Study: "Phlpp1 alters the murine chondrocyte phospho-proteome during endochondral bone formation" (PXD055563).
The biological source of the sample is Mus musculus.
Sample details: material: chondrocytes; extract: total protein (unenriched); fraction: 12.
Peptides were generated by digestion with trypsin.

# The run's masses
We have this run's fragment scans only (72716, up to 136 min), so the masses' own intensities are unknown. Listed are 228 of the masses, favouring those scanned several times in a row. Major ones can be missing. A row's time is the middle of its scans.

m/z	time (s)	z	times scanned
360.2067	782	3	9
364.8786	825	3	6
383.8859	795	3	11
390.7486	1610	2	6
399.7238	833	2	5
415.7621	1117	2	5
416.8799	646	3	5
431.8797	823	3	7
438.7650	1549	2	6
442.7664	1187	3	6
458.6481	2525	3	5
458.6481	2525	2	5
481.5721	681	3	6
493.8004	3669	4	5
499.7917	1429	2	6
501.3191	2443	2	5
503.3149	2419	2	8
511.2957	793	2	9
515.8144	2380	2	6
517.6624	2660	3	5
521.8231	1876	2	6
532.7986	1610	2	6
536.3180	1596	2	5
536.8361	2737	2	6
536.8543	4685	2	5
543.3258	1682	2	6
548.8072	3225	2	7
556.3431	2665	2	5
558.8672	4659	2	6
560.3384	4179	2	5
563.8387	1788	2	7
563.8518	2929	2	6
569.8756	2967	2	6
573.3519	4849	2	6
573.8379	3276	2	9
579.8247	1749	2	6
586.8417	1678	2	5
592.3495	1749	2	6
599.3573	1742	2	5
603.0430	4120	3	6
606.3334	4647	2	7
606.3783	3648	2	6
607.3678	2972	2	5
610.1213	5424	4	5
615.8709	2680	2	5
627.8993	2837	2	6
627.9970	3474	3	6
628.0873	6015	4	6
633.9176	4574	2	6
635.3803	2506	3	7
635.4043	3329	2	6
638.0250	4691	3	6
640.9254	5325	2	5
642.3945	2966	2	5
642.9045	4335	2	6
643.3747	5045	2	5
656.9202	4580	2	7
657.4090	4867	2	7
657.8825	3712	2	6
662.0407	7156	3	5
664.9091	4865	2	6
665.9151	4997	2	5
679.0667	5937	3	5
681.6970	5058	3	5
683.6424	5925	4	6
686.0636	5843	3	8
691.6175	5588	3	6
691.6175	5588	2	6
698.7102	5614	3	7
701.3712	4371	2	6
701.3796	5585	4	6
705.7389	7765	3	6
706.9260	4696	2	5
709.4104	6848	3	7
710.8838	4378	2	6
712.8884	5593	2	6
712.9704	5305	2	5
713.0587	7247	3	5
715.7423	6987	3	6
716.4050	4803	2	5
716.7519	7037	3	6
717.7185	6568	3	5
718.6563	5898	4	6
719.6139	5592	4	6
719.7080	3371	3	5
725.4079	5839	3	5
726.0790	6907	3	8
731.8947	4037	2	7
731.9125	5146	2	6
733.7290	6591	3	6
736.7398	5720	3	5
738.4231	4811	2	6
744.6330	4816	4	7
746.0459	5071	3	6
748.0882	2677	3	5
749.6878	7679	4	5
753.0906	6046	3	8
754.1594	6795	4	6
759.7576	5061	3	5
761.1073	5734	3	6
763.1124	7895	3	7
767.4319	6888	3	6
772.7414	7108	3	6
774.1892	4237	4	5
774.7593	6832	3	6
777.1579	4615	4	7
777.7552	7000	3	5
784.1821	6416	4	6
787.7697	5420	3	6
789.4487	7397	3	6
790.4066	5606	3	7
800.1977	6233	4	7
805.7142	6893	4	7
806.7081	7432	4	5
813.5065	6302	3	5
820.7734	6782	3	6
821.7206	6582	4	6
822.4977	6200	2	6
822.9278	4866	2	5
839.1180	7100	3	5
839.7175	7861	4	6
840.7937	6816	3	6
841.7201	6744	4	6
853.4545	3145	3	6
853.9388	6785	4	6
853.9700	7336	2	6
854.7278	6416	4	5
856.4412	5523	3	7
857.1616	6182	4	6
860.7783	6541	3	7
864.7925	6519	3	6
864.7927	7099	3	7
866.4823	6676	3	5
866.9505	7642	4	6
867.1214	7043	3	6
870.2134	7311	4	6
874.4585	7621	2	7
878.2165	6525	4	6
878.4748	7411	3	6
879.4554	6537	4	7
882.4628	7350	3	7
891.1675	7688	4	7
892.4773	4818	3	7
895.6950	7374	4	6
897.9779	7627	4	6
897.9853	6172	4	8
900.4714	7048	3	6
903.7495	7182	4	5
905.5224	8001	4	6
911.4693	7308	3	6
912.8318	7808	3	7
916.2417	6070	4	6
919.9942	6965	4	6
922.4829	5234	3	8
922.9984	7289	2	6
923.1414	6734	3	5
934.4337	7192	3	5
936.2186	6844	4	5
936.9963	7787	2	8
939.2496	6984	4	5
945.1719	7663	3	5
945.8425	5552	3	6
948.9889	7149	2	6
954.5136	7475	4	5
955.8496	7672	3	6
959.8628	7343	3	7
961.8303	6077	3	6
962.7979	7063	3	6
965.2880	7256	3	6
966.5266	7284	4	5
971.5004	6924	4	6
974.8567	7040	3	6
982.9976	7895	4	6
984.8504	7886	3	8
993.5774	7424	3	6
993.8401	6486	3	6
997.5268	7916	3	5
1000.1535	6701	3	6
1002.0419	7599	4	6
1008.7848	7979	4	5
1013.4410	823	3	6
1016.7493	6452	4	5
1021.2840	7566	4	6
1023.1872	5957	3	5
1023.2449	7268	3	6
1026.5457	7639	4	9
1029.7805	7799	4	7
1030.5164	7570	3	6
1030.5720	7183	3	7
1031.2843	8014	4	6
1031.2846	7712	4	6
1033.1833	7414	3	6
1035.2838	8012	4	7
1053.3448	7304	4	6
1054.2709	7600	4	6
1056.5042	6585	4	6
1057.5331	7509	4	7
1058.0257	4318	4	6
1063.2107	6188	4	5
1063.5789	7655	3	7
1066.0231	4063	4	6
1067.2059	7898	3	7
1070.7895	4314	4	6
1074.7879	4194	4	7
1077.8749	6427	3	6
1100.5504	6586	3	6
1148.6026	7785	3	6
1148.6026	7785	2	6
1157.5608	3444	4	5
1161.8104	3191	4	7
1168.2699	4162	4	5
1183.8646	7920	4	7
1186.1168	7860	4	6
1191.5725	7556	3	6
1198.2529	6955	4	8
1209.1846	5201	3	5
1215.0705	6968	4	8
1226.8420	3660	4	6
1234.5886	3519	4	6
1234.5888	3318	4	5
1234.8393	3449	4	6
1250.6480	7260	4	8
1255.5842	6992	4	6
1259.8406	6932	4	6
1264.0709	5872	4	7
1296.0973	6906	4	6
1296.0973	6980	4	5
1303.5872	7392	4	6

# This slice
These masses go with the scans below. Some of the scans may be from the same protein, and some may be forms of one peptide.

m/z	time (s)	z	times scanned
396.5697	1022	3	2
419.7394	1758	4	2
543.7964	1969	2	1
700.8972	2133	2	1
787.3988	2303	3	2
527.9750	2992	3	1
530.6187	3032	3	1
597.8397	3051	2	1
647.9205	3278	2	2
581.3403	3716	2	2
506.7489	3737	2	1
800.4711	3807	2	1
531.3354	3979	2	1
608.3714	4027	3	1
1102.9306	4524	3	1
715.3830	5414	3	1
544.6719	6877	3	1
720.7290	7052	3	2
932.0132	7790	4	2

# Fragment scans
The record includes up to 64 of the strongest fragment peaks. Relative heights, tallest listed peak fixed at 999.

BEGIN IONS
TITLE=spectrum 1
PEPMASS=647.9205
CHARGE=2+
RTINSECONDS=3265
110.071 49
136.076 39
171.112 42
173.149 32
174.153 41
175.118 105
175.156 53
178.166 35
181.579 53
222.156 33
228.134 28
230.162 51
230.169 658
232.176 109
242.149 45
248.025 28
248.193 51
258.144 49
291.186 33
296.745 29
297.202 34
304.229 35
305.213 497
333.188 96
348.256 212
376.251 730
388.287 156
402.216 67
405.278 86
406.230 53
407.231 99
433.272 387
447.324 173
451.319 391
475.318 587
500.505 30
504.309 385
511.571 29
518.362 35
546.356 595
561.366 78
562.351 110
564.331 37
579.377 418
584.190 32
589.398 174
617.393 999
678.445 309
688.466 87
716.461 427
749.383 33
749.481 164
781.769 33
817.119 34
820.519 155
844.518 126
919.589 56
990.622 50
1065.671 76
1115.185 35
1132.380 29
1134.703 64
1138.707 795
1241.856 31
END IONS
Fragment matches:
| m/z | ion |
|---|---|
| 451.319 | y1 |
| 579.377 | y2 |
| 678.445 | y3 |
| 749.481 | y4 |
| 820.519 | y5 |
| 919.589 | y6 |
| 376.251 | b1 |
| 475.318 | b2 |
| 546.356 | b3 |
| 617.393 | b4 |
| 716.461 | b5 |
| 844.518 | b6 |
| 561.366 | y2-H2O |
| 562.351 | y2-NH3 |
| 348.256 | a1 |
| 447.324 | a2 |
| 518.362 | a3 |
| 589.398 | a4 |
| 688.466 | a5 |
| 171.112 | VA internal |
| 228.134 | VQ internal |
| 242.149 | VAA internal |
| 305.213 | intact tag |
Proposed peptides:
1) (+304.21)-AVAAVQK(+304.21) 99%
From: GPI-anchor transamidase component PIGS (Pigs, Q6PD26) (or a close relative)

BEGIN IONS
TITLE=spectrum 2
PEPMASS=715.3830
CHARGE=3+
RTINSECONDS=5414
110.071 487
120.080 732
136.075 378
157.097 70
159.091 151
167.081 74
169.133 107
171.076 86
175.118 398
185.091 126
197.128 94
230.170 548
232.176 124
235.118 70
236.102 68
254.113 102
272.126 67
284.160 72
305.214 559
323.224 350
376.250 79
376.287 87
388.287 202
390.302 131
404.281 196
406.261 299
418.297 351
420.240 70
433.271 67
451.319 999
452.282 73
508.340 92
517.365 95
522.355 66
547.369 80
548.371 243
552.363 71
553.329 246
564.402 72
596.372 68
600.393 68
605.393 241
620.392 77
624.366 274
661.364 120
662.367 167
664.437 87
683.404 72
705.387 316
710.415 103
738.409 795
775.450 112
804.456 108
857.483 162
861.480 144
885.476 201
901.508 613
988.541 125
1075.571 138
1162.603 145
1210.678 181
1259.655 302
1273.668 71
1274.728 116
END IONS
Fragment matches:
| m/z | ion |
|---|---|
| 175.118 | y1 |
| 705.387 | y7 |
| 804.456 | y8 |
| 901.508 | y9 |
| 988.541 | y10 |
| 1075.571 | y11 |
| 1162.603 | y12 |
| 1259.655 | y13 |
| 406.261 | b1 |
| 553.329 | b2 |
| 624.366 | b3 |
| 738.409 | b4 |
| 885.476 | b5 |
| 596.372 | a3 |
| 710.415 | a4 |
| 857.483 | a5 |
| 284.160 | SPV internal |
| 120.080 | immonium F |
| 305.214 | intact tag |
Proposed peptides:
1) (+304.21)-TFANFPSSSPVSASTLAR 99%
From: E3 ubiquitin-protein ligase XIAP (Xiap, Q60989)

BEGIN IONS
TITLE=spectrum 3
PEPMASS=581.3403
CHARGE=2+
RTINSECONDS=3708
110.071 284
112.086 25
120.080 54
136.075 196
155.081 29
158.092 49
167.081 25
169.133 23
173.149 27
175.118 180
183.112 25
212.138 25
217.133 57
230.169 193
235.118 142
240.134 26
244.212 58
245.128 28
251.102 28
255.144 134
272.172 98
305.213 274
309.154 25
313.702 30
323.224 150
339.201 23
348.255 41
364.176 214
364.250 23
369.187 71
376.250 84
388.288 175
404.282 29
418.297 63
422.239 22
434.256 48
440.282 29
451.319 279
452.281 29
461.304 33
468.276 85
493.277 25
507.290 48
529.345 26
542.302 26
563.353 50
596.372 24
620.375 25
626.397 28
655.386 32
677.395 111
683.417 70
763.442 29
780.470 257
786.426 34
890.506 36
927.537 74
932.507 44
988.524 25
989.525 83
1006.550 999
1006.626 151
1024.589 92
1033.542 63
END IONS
Fragment matches:
| m/z | ion |
|---|---|
| 175.118 | y1 |
| 272.172 | y2 |
| 542.302 | y5 |
| 655.386 | y6 |
| 786.426 | y7 |
| 376.250 | b1 |
| 507.290 | b2 |
| 620.375 | b3 |
| 677.395 | b4 |
| 890.506 | b6 |
| 158.092 | y1-NH3 |
| 255.144 | y2-NH3 |
| 369.187 | y3-NH3 |
| 348.255 | a1 |
| 112.086 | immonium R-NH3 |
| 305.213 | intact tag |
Proposed peptides:
1) (+304.21)-AMLGVNPR 99%
From: GPI-anchor transamidase component PIGS (Pigs, Q6PD26)

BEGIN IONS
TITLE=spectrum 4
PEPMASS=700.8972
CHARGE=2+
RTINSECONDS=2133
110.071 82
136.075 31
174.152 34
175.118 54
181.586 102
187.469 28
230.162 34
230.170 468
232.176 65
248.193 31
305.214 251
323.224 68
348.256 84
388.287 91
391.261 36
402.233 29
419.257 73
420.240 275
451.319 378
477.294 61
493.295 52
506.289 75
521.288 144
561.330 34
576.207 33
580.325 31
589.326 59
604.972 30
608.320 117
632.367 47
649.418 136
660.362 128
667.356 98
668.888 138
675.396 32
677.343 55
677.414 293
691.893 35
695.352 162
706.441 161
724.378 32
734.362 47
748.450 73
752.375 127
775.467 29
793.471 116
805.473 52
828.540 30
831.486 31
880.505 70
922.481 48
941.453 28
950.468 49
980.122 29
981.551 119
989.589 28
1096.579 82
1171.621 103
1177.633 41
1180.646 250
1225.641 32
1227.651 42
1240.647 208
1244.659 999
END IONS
Fragment matches:
| m/z | ion |
|---|---|
| 451.319 | y1 |
| 649.418 | y3 |
| 706.441 | y4 |
| 793.471 | y5 |
| 880.505 | y6 |
| 981.551 | y7 |
| 420.240 | b1 |
| 521.288 | b2 |
| 608.320 | b3 |
| 695.352 | b4 |
| 752.375 | b5 |
| 950.468 | b7 |
| 775.467 | y5-H2O |
| 677.343 | b4-H2O |
| 734.362 | b5-H2O |
| 493.295 | a2 |
| 580.325 | a3 |
| 667.356 | a4 |
| 724.378 | a5 |
| 922.481 | a7 |
| 691.893 | precursor-H2O^2+ |
| 305.214 | intact tag |
Proposed peptides:
1) (+304.21)-DTSSGPTK(+304.21) 99%
From: Pericentrin (Pcnt, P48725)

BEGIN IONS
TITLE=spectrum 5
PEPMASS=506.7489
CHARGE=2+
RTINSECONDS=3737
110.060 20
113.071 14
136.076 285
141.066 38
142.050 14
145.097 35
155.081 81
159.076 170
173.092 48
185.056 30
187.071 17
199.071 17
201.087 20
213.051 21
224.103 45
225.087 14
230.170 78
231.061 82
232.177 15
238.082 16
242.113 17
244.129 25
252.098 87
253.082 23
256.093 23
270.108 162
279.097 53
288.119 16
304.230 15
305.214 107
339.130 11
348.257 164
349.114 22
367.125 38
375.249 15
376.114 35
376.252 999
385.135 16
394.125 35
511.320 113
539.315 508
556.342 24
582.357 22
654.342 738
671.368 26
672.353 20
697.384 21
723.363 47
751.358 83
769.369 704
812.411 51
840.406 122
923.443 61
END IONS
Fragment matches: no assignments
Proposed peptides: no reliable match

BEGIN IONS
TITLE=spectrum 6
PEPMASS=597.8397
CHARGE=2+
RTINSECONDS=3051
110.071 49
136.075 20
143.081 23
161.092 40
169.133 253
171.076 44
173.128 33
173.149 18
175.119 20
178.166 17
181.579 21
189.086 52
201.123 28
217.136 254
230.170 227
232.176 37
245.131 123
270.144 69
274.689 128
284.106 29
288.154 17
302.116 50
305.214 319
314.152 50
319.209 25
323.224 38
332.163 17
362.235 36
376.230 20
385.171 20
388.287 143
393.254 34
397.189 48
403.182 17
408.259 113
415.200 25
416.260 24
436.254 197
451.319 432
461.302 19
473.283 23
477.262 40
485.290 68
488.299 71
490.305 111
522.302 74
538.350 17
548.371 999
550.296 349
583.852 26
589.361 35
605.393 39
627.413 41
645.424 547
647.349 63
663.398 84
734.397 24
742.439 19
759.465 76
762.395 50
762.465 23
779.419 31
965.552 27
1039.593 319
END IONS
Fragment matches: no assignments
Proposed peptides: no confident match

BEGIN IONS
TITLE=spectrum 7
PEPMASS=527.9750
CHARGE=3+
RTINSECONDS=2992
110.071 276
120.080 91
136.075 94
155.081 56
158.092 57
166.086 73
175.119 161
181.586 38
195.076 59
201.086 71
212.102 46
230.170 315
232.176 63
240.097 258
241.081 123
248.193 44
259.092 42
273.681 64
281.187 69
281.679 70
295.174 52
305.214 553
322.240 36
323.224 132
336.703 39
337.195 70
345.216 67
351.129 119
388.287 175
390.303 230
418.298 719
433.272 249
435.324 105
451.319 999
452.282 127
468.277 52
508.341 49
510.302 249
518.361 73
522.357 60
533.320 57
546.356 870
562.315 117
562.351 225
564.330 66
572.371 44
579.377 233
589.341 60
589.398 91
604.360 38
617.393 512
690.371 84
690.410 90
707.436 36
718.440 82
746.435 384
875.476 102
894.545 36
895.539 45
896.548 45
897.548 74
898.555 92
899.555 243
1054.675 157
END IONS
Fragment matches:
| m/z | ion |
|---|---|
| 451.319 | y1 |
| 579.377 | y2 |
| 707.436 | y3 |
| 418.298 | b1 |
| 546.356 | b2 |
| 617.393 | b3 |
| 746.435 | b4 |
| 875.476 | b5 |
| 562.351 | y2-NH3 |
| 281.679 | y2-NH3^2+ |
| 690.410 | y3-NH3 |
| 390.303 | a1 |
| 518.361 | a2 |
| 589.398 | a3 |
| 718.440 | a4 |
| 201.086 | AE internal |
| 241.081 | EE-H2O internal |
| 259.092 | EE internal |
| 305.214 | intact tag |
Proposed peptides:
1) (+304.21)-LQAEEQQK(+304.21) 99%
From: Vang-like protein 1 (Vangl1, Q80Z96)

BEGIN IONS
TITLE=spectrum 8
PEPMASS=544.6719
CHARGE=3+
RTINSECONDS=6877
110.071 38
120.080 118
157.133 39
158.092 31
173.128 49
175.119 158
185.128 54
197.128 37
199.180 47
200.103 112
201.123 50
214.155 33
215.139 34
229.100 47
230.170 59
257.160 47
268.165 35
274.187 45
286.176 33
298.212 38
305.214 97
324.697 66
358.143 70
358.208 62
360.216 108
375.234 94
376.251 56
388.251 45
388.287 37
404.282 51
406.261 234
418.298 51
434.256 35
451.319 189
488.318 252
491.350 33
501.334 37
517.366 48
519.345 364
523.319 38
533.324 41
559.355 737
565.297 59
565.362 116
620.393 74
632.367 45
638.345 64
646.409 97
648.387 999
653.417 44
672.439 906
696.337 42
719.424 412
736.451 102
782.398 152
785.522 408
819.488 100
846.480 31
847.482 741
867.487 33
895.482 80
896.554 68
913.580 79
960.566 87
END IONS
Fragment matches:
| m/z | ion |
|---|---|
| 175.119 | y1 |
| 274.187 | y2 |
| 375.234 | y3 |
| 488.318 | y4 |
| 559.355 | y5 |
| 672.439 | y6 |
| 785.522 | y7 |
| 913.580 | y8 |
| 406.261 | b1 |
| 519.345 | b2 |
| 648.387 | b3 |
| 719.424 | b4 |
| 847.482 | b5 |
| 960.566 | b6 |
| 158.092 | y1-NH3 |
| 257.160 | y2-NH3 |
| 358.208 | y3-NH3 |
| 896.554 | y8-NH3 |
| 501.334 | b2-H2O |
| 491.350 | a2 |
| 620.393 | a3 |
| 819.488 | a5 |
| 157.133 | IA-CO internal |
| 173.128 | TV-CO internal |
| 185.128 | IA internal |
| 197.128 | LT-H2O internal |
| 200.103 | AQ internal |
| 201.123 | TV internal |
| 215.139 | LT internal |
| 268.165 | ALT-H2O internal |
| 286.176 | ALT internal |
| 298.212 | IIA internal |
| 305.214 | intact tag |
Proposed peptides:
1) (+304.21)-TLEAQIIALTVR 99%
From: Small ribosomal subunit protein uS15m (Mrps15, Q9DC71)

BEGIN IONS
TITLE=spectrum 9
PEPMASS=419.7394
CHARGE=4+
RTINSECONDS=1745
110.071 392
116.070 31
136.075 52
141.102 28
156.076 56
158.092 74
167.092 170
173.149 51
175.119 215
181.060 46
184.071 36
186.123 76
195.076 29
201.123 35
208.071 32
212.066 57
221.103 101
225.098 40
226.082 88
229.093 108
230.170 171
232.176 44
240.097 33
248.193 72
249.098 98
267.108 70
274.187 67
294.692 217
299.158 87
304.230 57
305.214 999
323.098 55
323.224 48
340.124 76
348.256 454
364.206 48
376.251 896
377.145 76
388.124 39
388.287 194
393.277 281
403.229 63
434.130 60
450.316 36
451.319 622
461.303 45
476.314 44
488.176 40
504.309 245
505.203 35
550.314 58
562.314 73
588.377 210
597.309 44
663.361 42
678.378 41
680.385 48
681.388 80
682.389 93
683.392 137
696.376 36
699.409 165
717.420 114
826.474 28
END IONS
Fragment matches:
| m/z | ion |
|---|---|
| 451.319 | y1 |
| 588.377 | y2 |
| 294.692 | y2^2+ |
| 717.420 | y3 |
| 376.251 | b1 |
| 504.309 | b2 |
| 699.409 | y3-H2O |
| 348.256 | a1 |
| 476.314 | a2 |
| 229.093 | NN internal |
| 249.098 | EH-H2O internal |
| 267.108 | EH internal |
| 110.071 | immonium H |
| 305.214 | intact tag |
Proposed peptides:
1) (+304.21)-AQQNNVEHK(+304.21) 98%
From: Small ribosomal subunit protein eS7 (Rps7, P62082)

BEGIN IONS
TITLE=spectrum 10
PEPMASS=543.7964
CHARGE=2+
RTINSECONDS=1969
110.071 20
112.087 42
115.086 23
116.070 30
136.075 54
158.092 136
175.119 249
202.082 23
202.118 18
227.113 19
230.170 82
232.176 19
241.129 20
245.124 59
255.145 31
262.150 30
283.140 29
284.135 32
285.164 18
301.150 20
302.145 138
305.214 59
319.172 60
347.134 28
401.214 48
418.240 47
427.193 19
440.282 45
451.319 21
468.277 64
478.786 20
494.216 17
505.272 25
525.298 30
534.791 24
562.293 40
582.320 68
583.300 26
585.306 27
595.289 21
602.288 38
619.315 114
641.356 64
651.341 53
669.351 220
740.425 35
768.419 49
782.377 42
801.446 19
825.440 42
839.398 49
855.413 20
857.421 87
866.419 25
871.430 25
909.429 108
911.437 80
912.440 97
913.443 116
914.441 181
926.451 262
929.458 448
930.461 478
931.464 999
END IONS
Fragment matches:
| m/z | ion |
|---|---|
| 175.119 | y1 |
| 262.150 | y2 |
| 319.172 | y3 |
| 418.240 | y4 |
| 505.272 | y5 |
| 562.293 | y6 |
| 619.315 | y7 |
| 468.277 | b1 |
| 525.298 | b2 |
| 582.320 | b3 |
| 669.351 | b4 |
| 768.419 | b5 |
| 825.440 | b6 |
| 158.092 | y1-NH3 |
| 245.124 | y2-NH3 |
| 302.145 | y3-NH3 |
| 401.214 | y4-NH3 |
| 602.288 | y7-NH3 |
| 651.341 | b4-H2O |
| 440.282 | a1 |
| 641.356 | a4 |
| 740.425 | a5 |
| 534.791 | precursor-H2O^2+ |
| 202.082 | GGS internal |
| 301.150 | GGSV internal |
| 112.087 | immonium R-NH3 |
| 136.075 | immonium Y |
| 305.214 | intact tag |
Proposed peptides:
1) (+304.21)-YGGSVGSR 99%
From: UBX domain-containing protein 1 (Ubxn1, Q922Y1)

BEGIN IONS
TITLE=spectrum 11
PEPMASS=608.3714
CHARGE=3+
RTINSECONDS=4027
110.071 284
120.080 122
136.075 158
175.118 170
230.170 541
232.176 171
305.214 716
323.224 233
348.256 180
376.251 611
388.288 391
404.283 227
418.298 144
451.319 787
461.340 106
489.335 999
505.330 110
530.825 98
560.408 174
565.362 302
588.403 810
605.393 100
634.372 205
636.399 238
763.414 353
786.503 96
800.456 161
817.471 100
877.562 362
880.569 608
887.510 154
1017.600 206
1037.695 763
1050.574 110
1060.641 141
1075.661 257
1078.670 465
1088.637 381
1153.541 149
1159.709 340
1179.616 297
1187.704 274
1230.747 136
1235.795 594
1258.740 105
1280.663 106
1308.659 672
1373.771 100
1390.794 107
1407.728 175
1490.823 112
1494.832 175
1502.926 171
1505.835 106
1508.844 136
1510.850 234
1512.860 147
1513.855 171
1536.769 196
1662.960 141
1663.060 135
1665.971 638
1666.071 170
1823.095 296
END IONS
Fragment matches:
| m/z | ion |
|---|---|
| 451.319 | y1 |
| 565.362 | y2 |
| 636.399 | y3 |
| 418.298 | b1 |
| 1017.600 | b6 |
| 1088.637 | b7 |
| 1187.704 | b8 |
| 1258.740 | b9 |
| 800.456 | b4-NH3 |
| 1060.641 | a7 |
| 1159.709 | a8 |
| 1230.747 | a9 |
| 1823.095 | precursor |
| 305.214 | intact tag |
Proposed peptides:
1) (+304.21)-IRDQLSAVANK(+304.21) 99%
From: COMM domain-containing protein 9 (Commd9, Q8K2Q0)

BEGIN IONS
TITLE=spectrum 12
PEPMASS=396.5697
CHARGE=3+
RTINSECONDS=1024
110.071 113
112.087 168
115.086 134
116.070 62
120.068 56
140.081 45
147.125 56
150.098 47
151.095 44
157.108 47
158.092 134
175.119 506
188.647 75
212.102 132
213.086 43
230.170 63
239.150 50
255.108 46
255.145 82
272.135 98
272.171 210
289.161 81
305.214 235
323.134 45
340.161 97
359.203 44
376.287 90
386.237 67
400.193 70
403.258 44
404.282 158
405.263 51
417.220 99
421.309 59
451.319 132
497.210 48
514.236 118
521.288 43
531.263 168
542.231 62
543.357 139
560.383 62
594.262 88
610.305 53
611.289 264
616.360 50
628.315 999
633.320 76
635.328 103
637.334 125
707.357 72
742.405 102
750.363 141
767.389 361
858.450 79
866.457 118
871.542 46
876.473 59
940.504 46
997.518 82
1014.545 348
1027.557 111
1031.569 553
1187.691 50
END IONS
Fragment matches:
| m/z | ion |
|---|---|
| 175.119 | y1 |
| 289.161 | y2 |
| 417.220 | y3 |
| 531.263 | y4 |
| 628.315 | y5 |
| 404.282 | b1 |
| 560.383 | b2 |
| 157.108 | y1-H2O |
| 158.092 | y1-NH3 |
| 272.135 | y2-NH3 |
| 400.193 | y3-NH3 |
| 514.236 | y4-NH3 |
| 611.289 | y5-NH3 |
| 767.389 | y6-NH3 |
| 543.357 | b2-NH3 |
| 376.287 | a1 |
| 1187.691 | precursor |
| 212.102 | PN internal |
| 340.161 | PNQ internal |
| 112.087 | immonium R-NH3 |
| 305.214 | intact tag |
Proposed peptides:
1) (+304.21)-VRPNQNR 99%
From: La-related protein 4B (Larp4b, Q6A0A2)

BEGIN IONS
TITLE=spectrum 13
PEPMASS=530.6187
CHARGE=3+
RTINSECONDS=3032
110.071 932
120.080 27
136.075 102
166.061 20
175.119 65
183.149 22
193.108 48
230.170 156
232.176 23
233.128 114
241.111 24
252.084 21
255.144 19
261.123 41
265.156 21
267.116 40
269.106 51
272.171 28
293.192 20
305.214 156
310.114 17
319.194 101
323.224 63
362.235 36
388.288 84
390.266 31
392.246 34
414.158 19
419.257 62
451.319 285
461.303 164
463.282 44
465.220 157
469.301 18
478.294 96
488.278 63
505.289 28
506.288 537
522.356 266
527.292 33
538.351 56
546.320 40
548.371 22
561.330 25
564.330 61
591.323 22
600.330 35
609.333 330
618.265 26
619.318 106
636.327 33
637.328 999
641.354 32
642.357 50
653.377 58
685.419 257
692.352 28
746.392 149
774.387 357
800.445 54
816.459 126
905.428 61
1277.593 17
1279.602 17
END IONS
Fragment matches:
| m/z | ion |
|---|---|
| 451.319 | y1 |
| 522.356 | y2 |
| 685.419 | y3 |
| 816.459 | y4 |
| 362.235 | b1 |
| 419.257 | b2 |
| 506.288 | b3 |
| 637.328 | b4 |
| 774.387 | b5 |
| 905.428 | b6 |
| 488.278 | b3-H2O |
| 619.318 | b4-H2O |
| 478.294 | a3 |
| 609.333 | a4 |
| 746.392 | a5 |
| 241.111 | MH-CO internal |
| 269.106 | MH internal |
| 110.071 | immonium H |
| 136.075 | immonium Y |
| 305.214 | intact tag |
Proposed peptides:
1) (+304.21)-GGSMHMYAK(+304.21) 99%
From: Pyruvate dehydrogenase E1 component subunit alpha, somatic form, mitochondrial (Pdha1, P35486)

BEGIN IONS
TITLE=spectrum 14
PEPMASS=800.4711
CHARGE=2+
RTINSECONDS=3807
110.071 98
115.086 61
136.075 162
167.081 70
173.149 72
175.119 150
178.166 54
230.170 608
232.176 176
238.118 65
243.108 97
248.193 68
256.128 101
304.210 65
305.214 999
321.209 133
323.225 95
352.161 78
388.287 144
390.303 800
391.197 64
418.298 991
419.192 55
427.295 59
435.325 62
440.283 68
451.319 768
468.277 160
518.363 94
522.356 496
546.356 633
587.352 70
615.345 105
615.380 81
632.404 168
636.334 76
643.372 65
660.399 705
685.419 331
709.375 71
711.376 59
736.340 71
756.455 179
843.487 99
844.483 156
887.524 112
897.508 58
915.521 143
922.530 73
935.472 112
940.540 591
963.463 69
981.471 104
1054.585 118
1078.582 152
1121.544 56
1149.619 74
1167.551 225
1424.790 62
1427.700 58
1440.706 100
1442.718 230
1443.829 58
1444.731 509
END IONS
Fragment matches:
| m/z | ion |
|---|---|
| 451.319 | y1 |
| 522.356 | y2 |
| 685.419 | y3 |
| 756.455 | y4 |
| 843.487 | y5 |
| 940.540 | y6 |
| 1054.585 | y7 |
| 418.298 | b1 |
| 546.356 | b2 |
| 660.399 | b3 |
| 844.483 | b5 |
| 915.521 | b6 |
| 1078.582 | b7 |
| 1149.619 | b8 |
| 922.530 | y6-H2O |
| 643.372 | b3-NH3 |
| 897.508 | b6-H2O |
| 390.303 | a1 |
| 518.363 | a2 |
| 632.404 | a3 |
| 887.524 | a6 |
| 238.118 | PSA-H2O internal |
| 243.108 | QN internal |
| 256.128 | PSA internal |
| 419.192 | PSAY internal |
| 136.075 | immonium Y |
| 305.214 | intact tag |
Proposed peptides:
1) (+304.21)-IQNPSAYAK(+304.21) 99%
From: La-related protein 4B (Larp4b, Q6A0A2)

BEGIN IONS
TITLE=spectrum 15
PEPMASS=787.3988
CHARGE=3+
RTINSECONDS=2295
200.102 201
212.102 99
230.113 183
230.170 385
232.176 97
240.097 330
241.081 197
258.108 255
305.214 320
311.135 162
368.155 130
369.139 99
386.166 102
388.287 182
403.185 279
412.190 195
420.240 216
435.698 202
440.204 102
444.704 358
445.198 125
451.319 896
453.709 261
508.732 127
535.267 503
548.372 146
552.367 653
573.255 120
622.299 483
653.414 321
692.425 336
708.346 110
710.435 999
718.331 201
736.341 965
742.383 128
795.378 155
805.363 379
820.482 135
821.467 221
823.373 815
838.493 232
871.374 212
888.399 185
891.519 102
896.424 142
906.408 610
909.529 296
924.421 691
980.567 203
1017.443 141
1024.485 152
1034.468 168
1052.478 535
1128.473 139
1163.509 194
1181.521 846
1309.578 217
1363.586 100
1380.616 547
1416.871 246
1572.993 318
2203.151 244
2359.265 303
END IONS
Fragment matches:
| m/z | ion |
|---|---|
| 451.319 | y1 |
| 552.367 | y2 |
| 653.414 | y3 |
| 710.435 | y4 |
| 838.493 | y5 |
| 909.529 | y6 |
| 980.567 | y7 |
| 420.240 | b1 |
| 535.267 | b2 |
| 622.299 | b3 |
| 736.341 | b4 |
| 823.373 | b5 |
| 924.421 | b6 |
| 1052.478 | b7 |
| 1181.521 | b8 |
| 1309.578 | b9 |
| 1380.616 | b10 |
| 692.425 | y4-H2O |
| 820.482 | y5-H2O |
| 821.467 | y5-NH3 |
| 891.519 | y6-H2O |
| 718.331 | b4-H2O |
| 805.363 | b5-H2O |
| 906.408 | b6-H2O |
| 1034.468 | b7-H2O |
| 1163.509 | b8-H2O |
| 1363.586 | b10-NH3 |
| 708.346 | a4 |
| 795.378 | a5 |
| 896.424 | a6 |
| 1024.485 | a7 |
| 200.102 | QA internal |
| 212.102 | TQ-H2O internal |
| 230.113 | TQ internal |
| 240.097 | QE-H2O internal |
| 258.108 | QE internal |
| 368.155 | QEQ-H2O internal |
| 386.166 | QEQ internal |
| 305.214 | intact tag |
Proposed peptides:
1) (+304.21)-DDSNSTQEQAAAQGTTK(+304.21) 99%
From: HIRA-interacting protein 3 (Hirip3, Q8BLH7)

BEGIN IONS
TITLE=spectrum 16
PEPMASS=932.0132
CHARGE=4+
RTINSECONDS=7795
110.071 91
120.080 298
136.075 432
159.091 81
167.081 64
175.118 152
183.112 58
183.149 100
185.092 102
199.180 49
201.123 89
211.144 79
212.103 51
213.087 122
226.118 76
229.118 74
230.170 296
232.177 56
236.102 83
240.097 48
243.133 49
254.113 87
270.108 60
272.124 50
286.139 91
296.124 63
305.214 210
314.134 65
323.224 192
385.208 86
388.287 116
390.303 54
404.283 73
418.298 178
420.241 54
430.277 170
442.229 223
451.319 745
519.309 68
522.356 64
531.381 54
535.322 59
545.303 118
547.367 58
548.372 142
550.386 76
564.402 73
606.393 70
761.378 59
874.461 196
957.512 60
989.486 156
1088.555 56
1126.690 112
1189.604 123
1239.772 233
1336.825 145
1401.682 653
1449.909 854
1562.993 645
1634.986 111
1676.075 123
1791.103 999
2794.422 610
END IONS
Fragment matches:
| m/z | ion |
|---|---|
| 175.118 | y1 |
| 430.277 | y4 |
| 545.303 | y5 |
| 761.378 | y7 |
| 874.461 | y8 |
| 989.486 | y9 |
| 1088.555 | y10 |
| 1189.604 | y11 |
| 1401.682 | y13 |
| 418.298 | b1 |
| 1126.690 | b7 |
| 1239.772 | b8 |
| 1336.825 | b9 |
| 1449.909 | b10 |
| 1562.993 | b11 |
| 1676.075 | b12 |
| 1791.103 | b13 |
| 2794.422 | y26-H2O |
| 390.303 | a1 |
| 167.081 | PS-H2O internal |
| 183.112 | TV-H2O internal |
| 183.149 | PL-CO internal |
| 185.092 | PS internal |
| 201.123 | TV internal |
| 211.144 | PL internal |
| 213.087 | DP internal |
| 229.118 | LD internal |
| 254.113 | PSS-H2O internal |
| 272.124 | PSS internal |
| 296.124 | PDT-H2O internal |
| 314.134 | PDT internal |
| 136.075 | immonium Y |
| 305.214 | intact tag |
Proposed peptides:
1) (+304.21)-LERPLVNLPLLLDPSSYVPDTVDLTDDALAR 99%
From: 4'-phosphopantetheine phosphatase (Pank4, Q80YV4)

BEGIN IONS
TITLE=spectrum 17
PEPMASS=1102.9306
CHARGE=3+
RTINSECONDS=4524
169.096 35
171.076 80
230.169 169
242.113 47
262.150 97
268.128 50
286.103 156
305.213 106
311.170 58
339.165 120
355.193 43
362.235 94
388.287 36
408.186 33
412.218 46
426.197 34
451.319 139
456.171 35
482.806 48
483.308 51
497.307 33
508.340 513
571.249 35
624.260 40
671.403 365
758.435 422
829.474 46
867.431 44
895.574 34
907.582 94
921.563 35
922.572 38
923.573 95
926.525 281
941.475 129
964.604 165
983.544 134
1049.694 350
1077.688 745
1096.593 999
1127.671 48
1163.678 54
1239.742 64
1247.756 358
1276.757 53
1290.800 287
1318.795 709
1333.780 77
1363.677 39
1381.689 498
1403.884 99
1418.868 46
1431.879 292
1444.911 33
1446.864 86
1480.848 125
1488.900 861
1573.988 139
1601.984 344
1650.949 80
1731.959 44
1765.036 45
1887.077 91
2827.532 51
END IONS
Fragment matches: no assignments
Proposed peptides: unassigned

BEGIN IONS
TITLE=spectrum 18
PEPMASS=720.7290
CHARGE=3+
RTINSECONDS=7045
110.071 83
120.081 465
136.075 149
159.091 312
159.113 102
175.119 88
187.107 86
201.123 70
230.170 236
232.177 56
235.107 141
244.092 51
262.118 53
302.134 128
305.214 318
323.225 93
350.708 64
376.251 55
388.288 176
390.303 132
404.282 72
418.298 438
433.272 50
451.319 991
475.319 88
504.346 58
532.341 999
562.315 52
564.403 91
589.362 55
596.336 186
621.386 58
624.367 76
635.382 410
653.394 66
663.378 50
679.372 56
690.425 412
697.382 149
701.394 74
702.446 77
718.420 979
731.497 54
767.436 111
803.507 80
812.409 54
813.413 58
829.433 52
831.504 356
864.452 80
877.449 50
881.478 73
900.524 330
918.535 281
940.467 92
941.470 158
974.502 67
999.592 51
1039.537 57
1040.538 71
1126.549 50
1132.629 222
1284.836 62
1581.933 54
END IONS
Fragment matches:
| m/z | ion |
|---|---|
| 451.319 | y1 |
| 653.394 | y2 |
| 767.436 | y3 |
| 881.478 | y4 |
| 418.298 | b1 |
| 532.341 | b2 |
| 718.420 | b3 |
| 831.504 | b4 |
| 918.535 | b5 |
| 1132.629 | b7 |
| 635.382 | y2-H2O |
| 864.452 | y4-NH3 |
| 1126.549 | y6-NH3 |
| 701.394 | b3-NH3 |
| 900.524 | b5-H2O |
| 999.592 | b6-H2O |
| 390.303 | a1 |
| 504.346 | a2 |
| 690.425 | a3 |
| 803.507 | a4 |
| 159.113 | SV-CO internal |
| 187.107 | SV internal |
| 201.123 | LS internal |
| 262.118 | FN internal |
| 302.134 | SVD internal |
| 120.081 | immonium F |
| 159.091 | immonium W |
| 305.214 | intact tag |
Proposed peptides:
1) (+304.21)-LNWLSVDFNNW(+15.99)K(+304.21) 90%
From: Prostaglandin E synthase 3 (Ptges3, Q9R0Q7)

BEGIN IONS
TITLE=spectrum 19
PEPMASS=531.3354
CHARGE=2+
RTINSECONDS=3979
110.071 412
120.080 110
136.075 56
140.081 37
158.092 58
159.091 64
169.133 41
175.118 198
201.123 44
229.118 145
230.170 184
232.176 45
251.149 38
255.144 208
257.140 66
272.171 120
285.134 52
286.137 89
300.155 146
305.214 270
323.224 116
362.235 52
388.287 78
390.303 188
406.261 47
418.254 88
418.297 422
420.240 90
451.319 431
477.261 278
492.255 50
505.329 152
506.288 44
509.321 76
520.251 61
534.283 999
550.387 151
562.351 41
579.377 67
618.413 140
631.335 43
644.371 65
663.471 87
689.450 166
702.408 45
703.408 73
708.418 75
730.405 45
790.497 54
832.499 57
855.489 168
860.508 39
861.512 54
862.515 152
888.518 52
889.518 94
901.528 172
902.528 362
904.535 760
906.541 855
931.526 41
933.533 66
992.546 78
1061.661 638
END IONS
Fragment matches:
| m/z | ion |
|---|---|
| 175.118 | y1 |
| 272.171 | y2 |
| 644.371 | y6 |
| 418.297 | b1 |
| 505.329 | b2 |
| 618.413 | b3 |
| 689.450 | b4 |
| 790.497 | b5 |
| 158.092 | y1-NH3 |
| 255.144 | y2-NH3 |
| 390.303 | a1 |
| 1061.661 | precursor |
| 305.214 | intact tag |
Proposed peptides:
1) (+304.21)-ISLATPR 99%
From: Lipopolysaccharide-responsive and beige-like anchor protein (Lrba, Q9ESE1) (or a close relative)

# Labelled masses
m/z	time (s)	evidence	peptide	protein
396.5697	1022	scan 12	(+304.21)-VRPNQNR	Larp4b
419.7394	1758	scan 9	(+304.21)-AQQNNVEHK(+304.21)	Rps7
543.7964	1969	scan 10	(+304.21)-YGGSVGSR	Ubxn1
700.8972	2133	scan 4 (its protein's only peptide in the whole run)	(+304.21)-DTSSGPTK(+304.21)	Pcnt (rests on one peptide)
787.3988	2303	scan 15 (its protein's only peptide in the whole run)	(+304.21)-DDSNSTQEQAAAQGTTK(+304.21)	Hirip3 (rests on one peptide)
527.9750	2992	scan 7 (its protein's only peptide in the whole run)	(+304.21)-LQAEEQQK(+304.21)	Vangl1 (rests on one peptide)
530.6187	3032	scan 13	(+304.21)-GGSMHMYAK(+304.21)	Pdha1
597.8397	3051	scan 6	no label	-
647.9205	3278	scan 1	(+304.21)-AVAAVQK(+304.21)	Pigs (or a close relative)
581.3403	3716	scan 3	(+304.21)-AMLGVNPR	Pigs
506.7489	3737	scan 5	no label	-
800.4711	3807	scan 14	(+304.21)-IQNPSAYAK(+304.21)	Larp4b
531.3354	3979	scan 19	(+304.21)-ISLATPR	Lrba (or a close relative)
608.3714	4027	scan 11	(+304.21)-IRDQLSAVANK(+304.21)	Commd9
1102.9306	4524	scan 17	no label	-
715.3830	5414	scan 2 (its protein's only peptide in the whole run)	(+304.21)-TFANFPSSSPVSASTLAR	Xiap (rests on one peptide)
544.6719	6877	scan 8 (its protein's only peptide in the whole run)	(+304.21)-TLEAQIIALTVR	Mrps15 (rests on one peptide)
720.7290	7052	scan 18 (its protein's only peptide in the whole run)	(+304.21)-LNWLSVDFNNW(+15.99)K(+304.21)	Ptges3 (rests on one peptide)
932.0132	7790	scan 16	(+304.21)-LERPLVNLPLLLDPSSYVPDTVDLTDDALAR	Pank4

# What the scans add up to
- Scans 1 and 3: 2 peptides of GPI-anchor transamidase component PIGS (Pigs, Q6PD26). These scans cover residues 278-285 and 468-474 of its 555 residues. 1 of the peptides could also come from a close relative.
- Scans 12 and 14: 2 peptides of La-related protein 4B (Larp4b, Q6A0A2). These scans cover residues 231-237 and 466-474 of its 741 residues.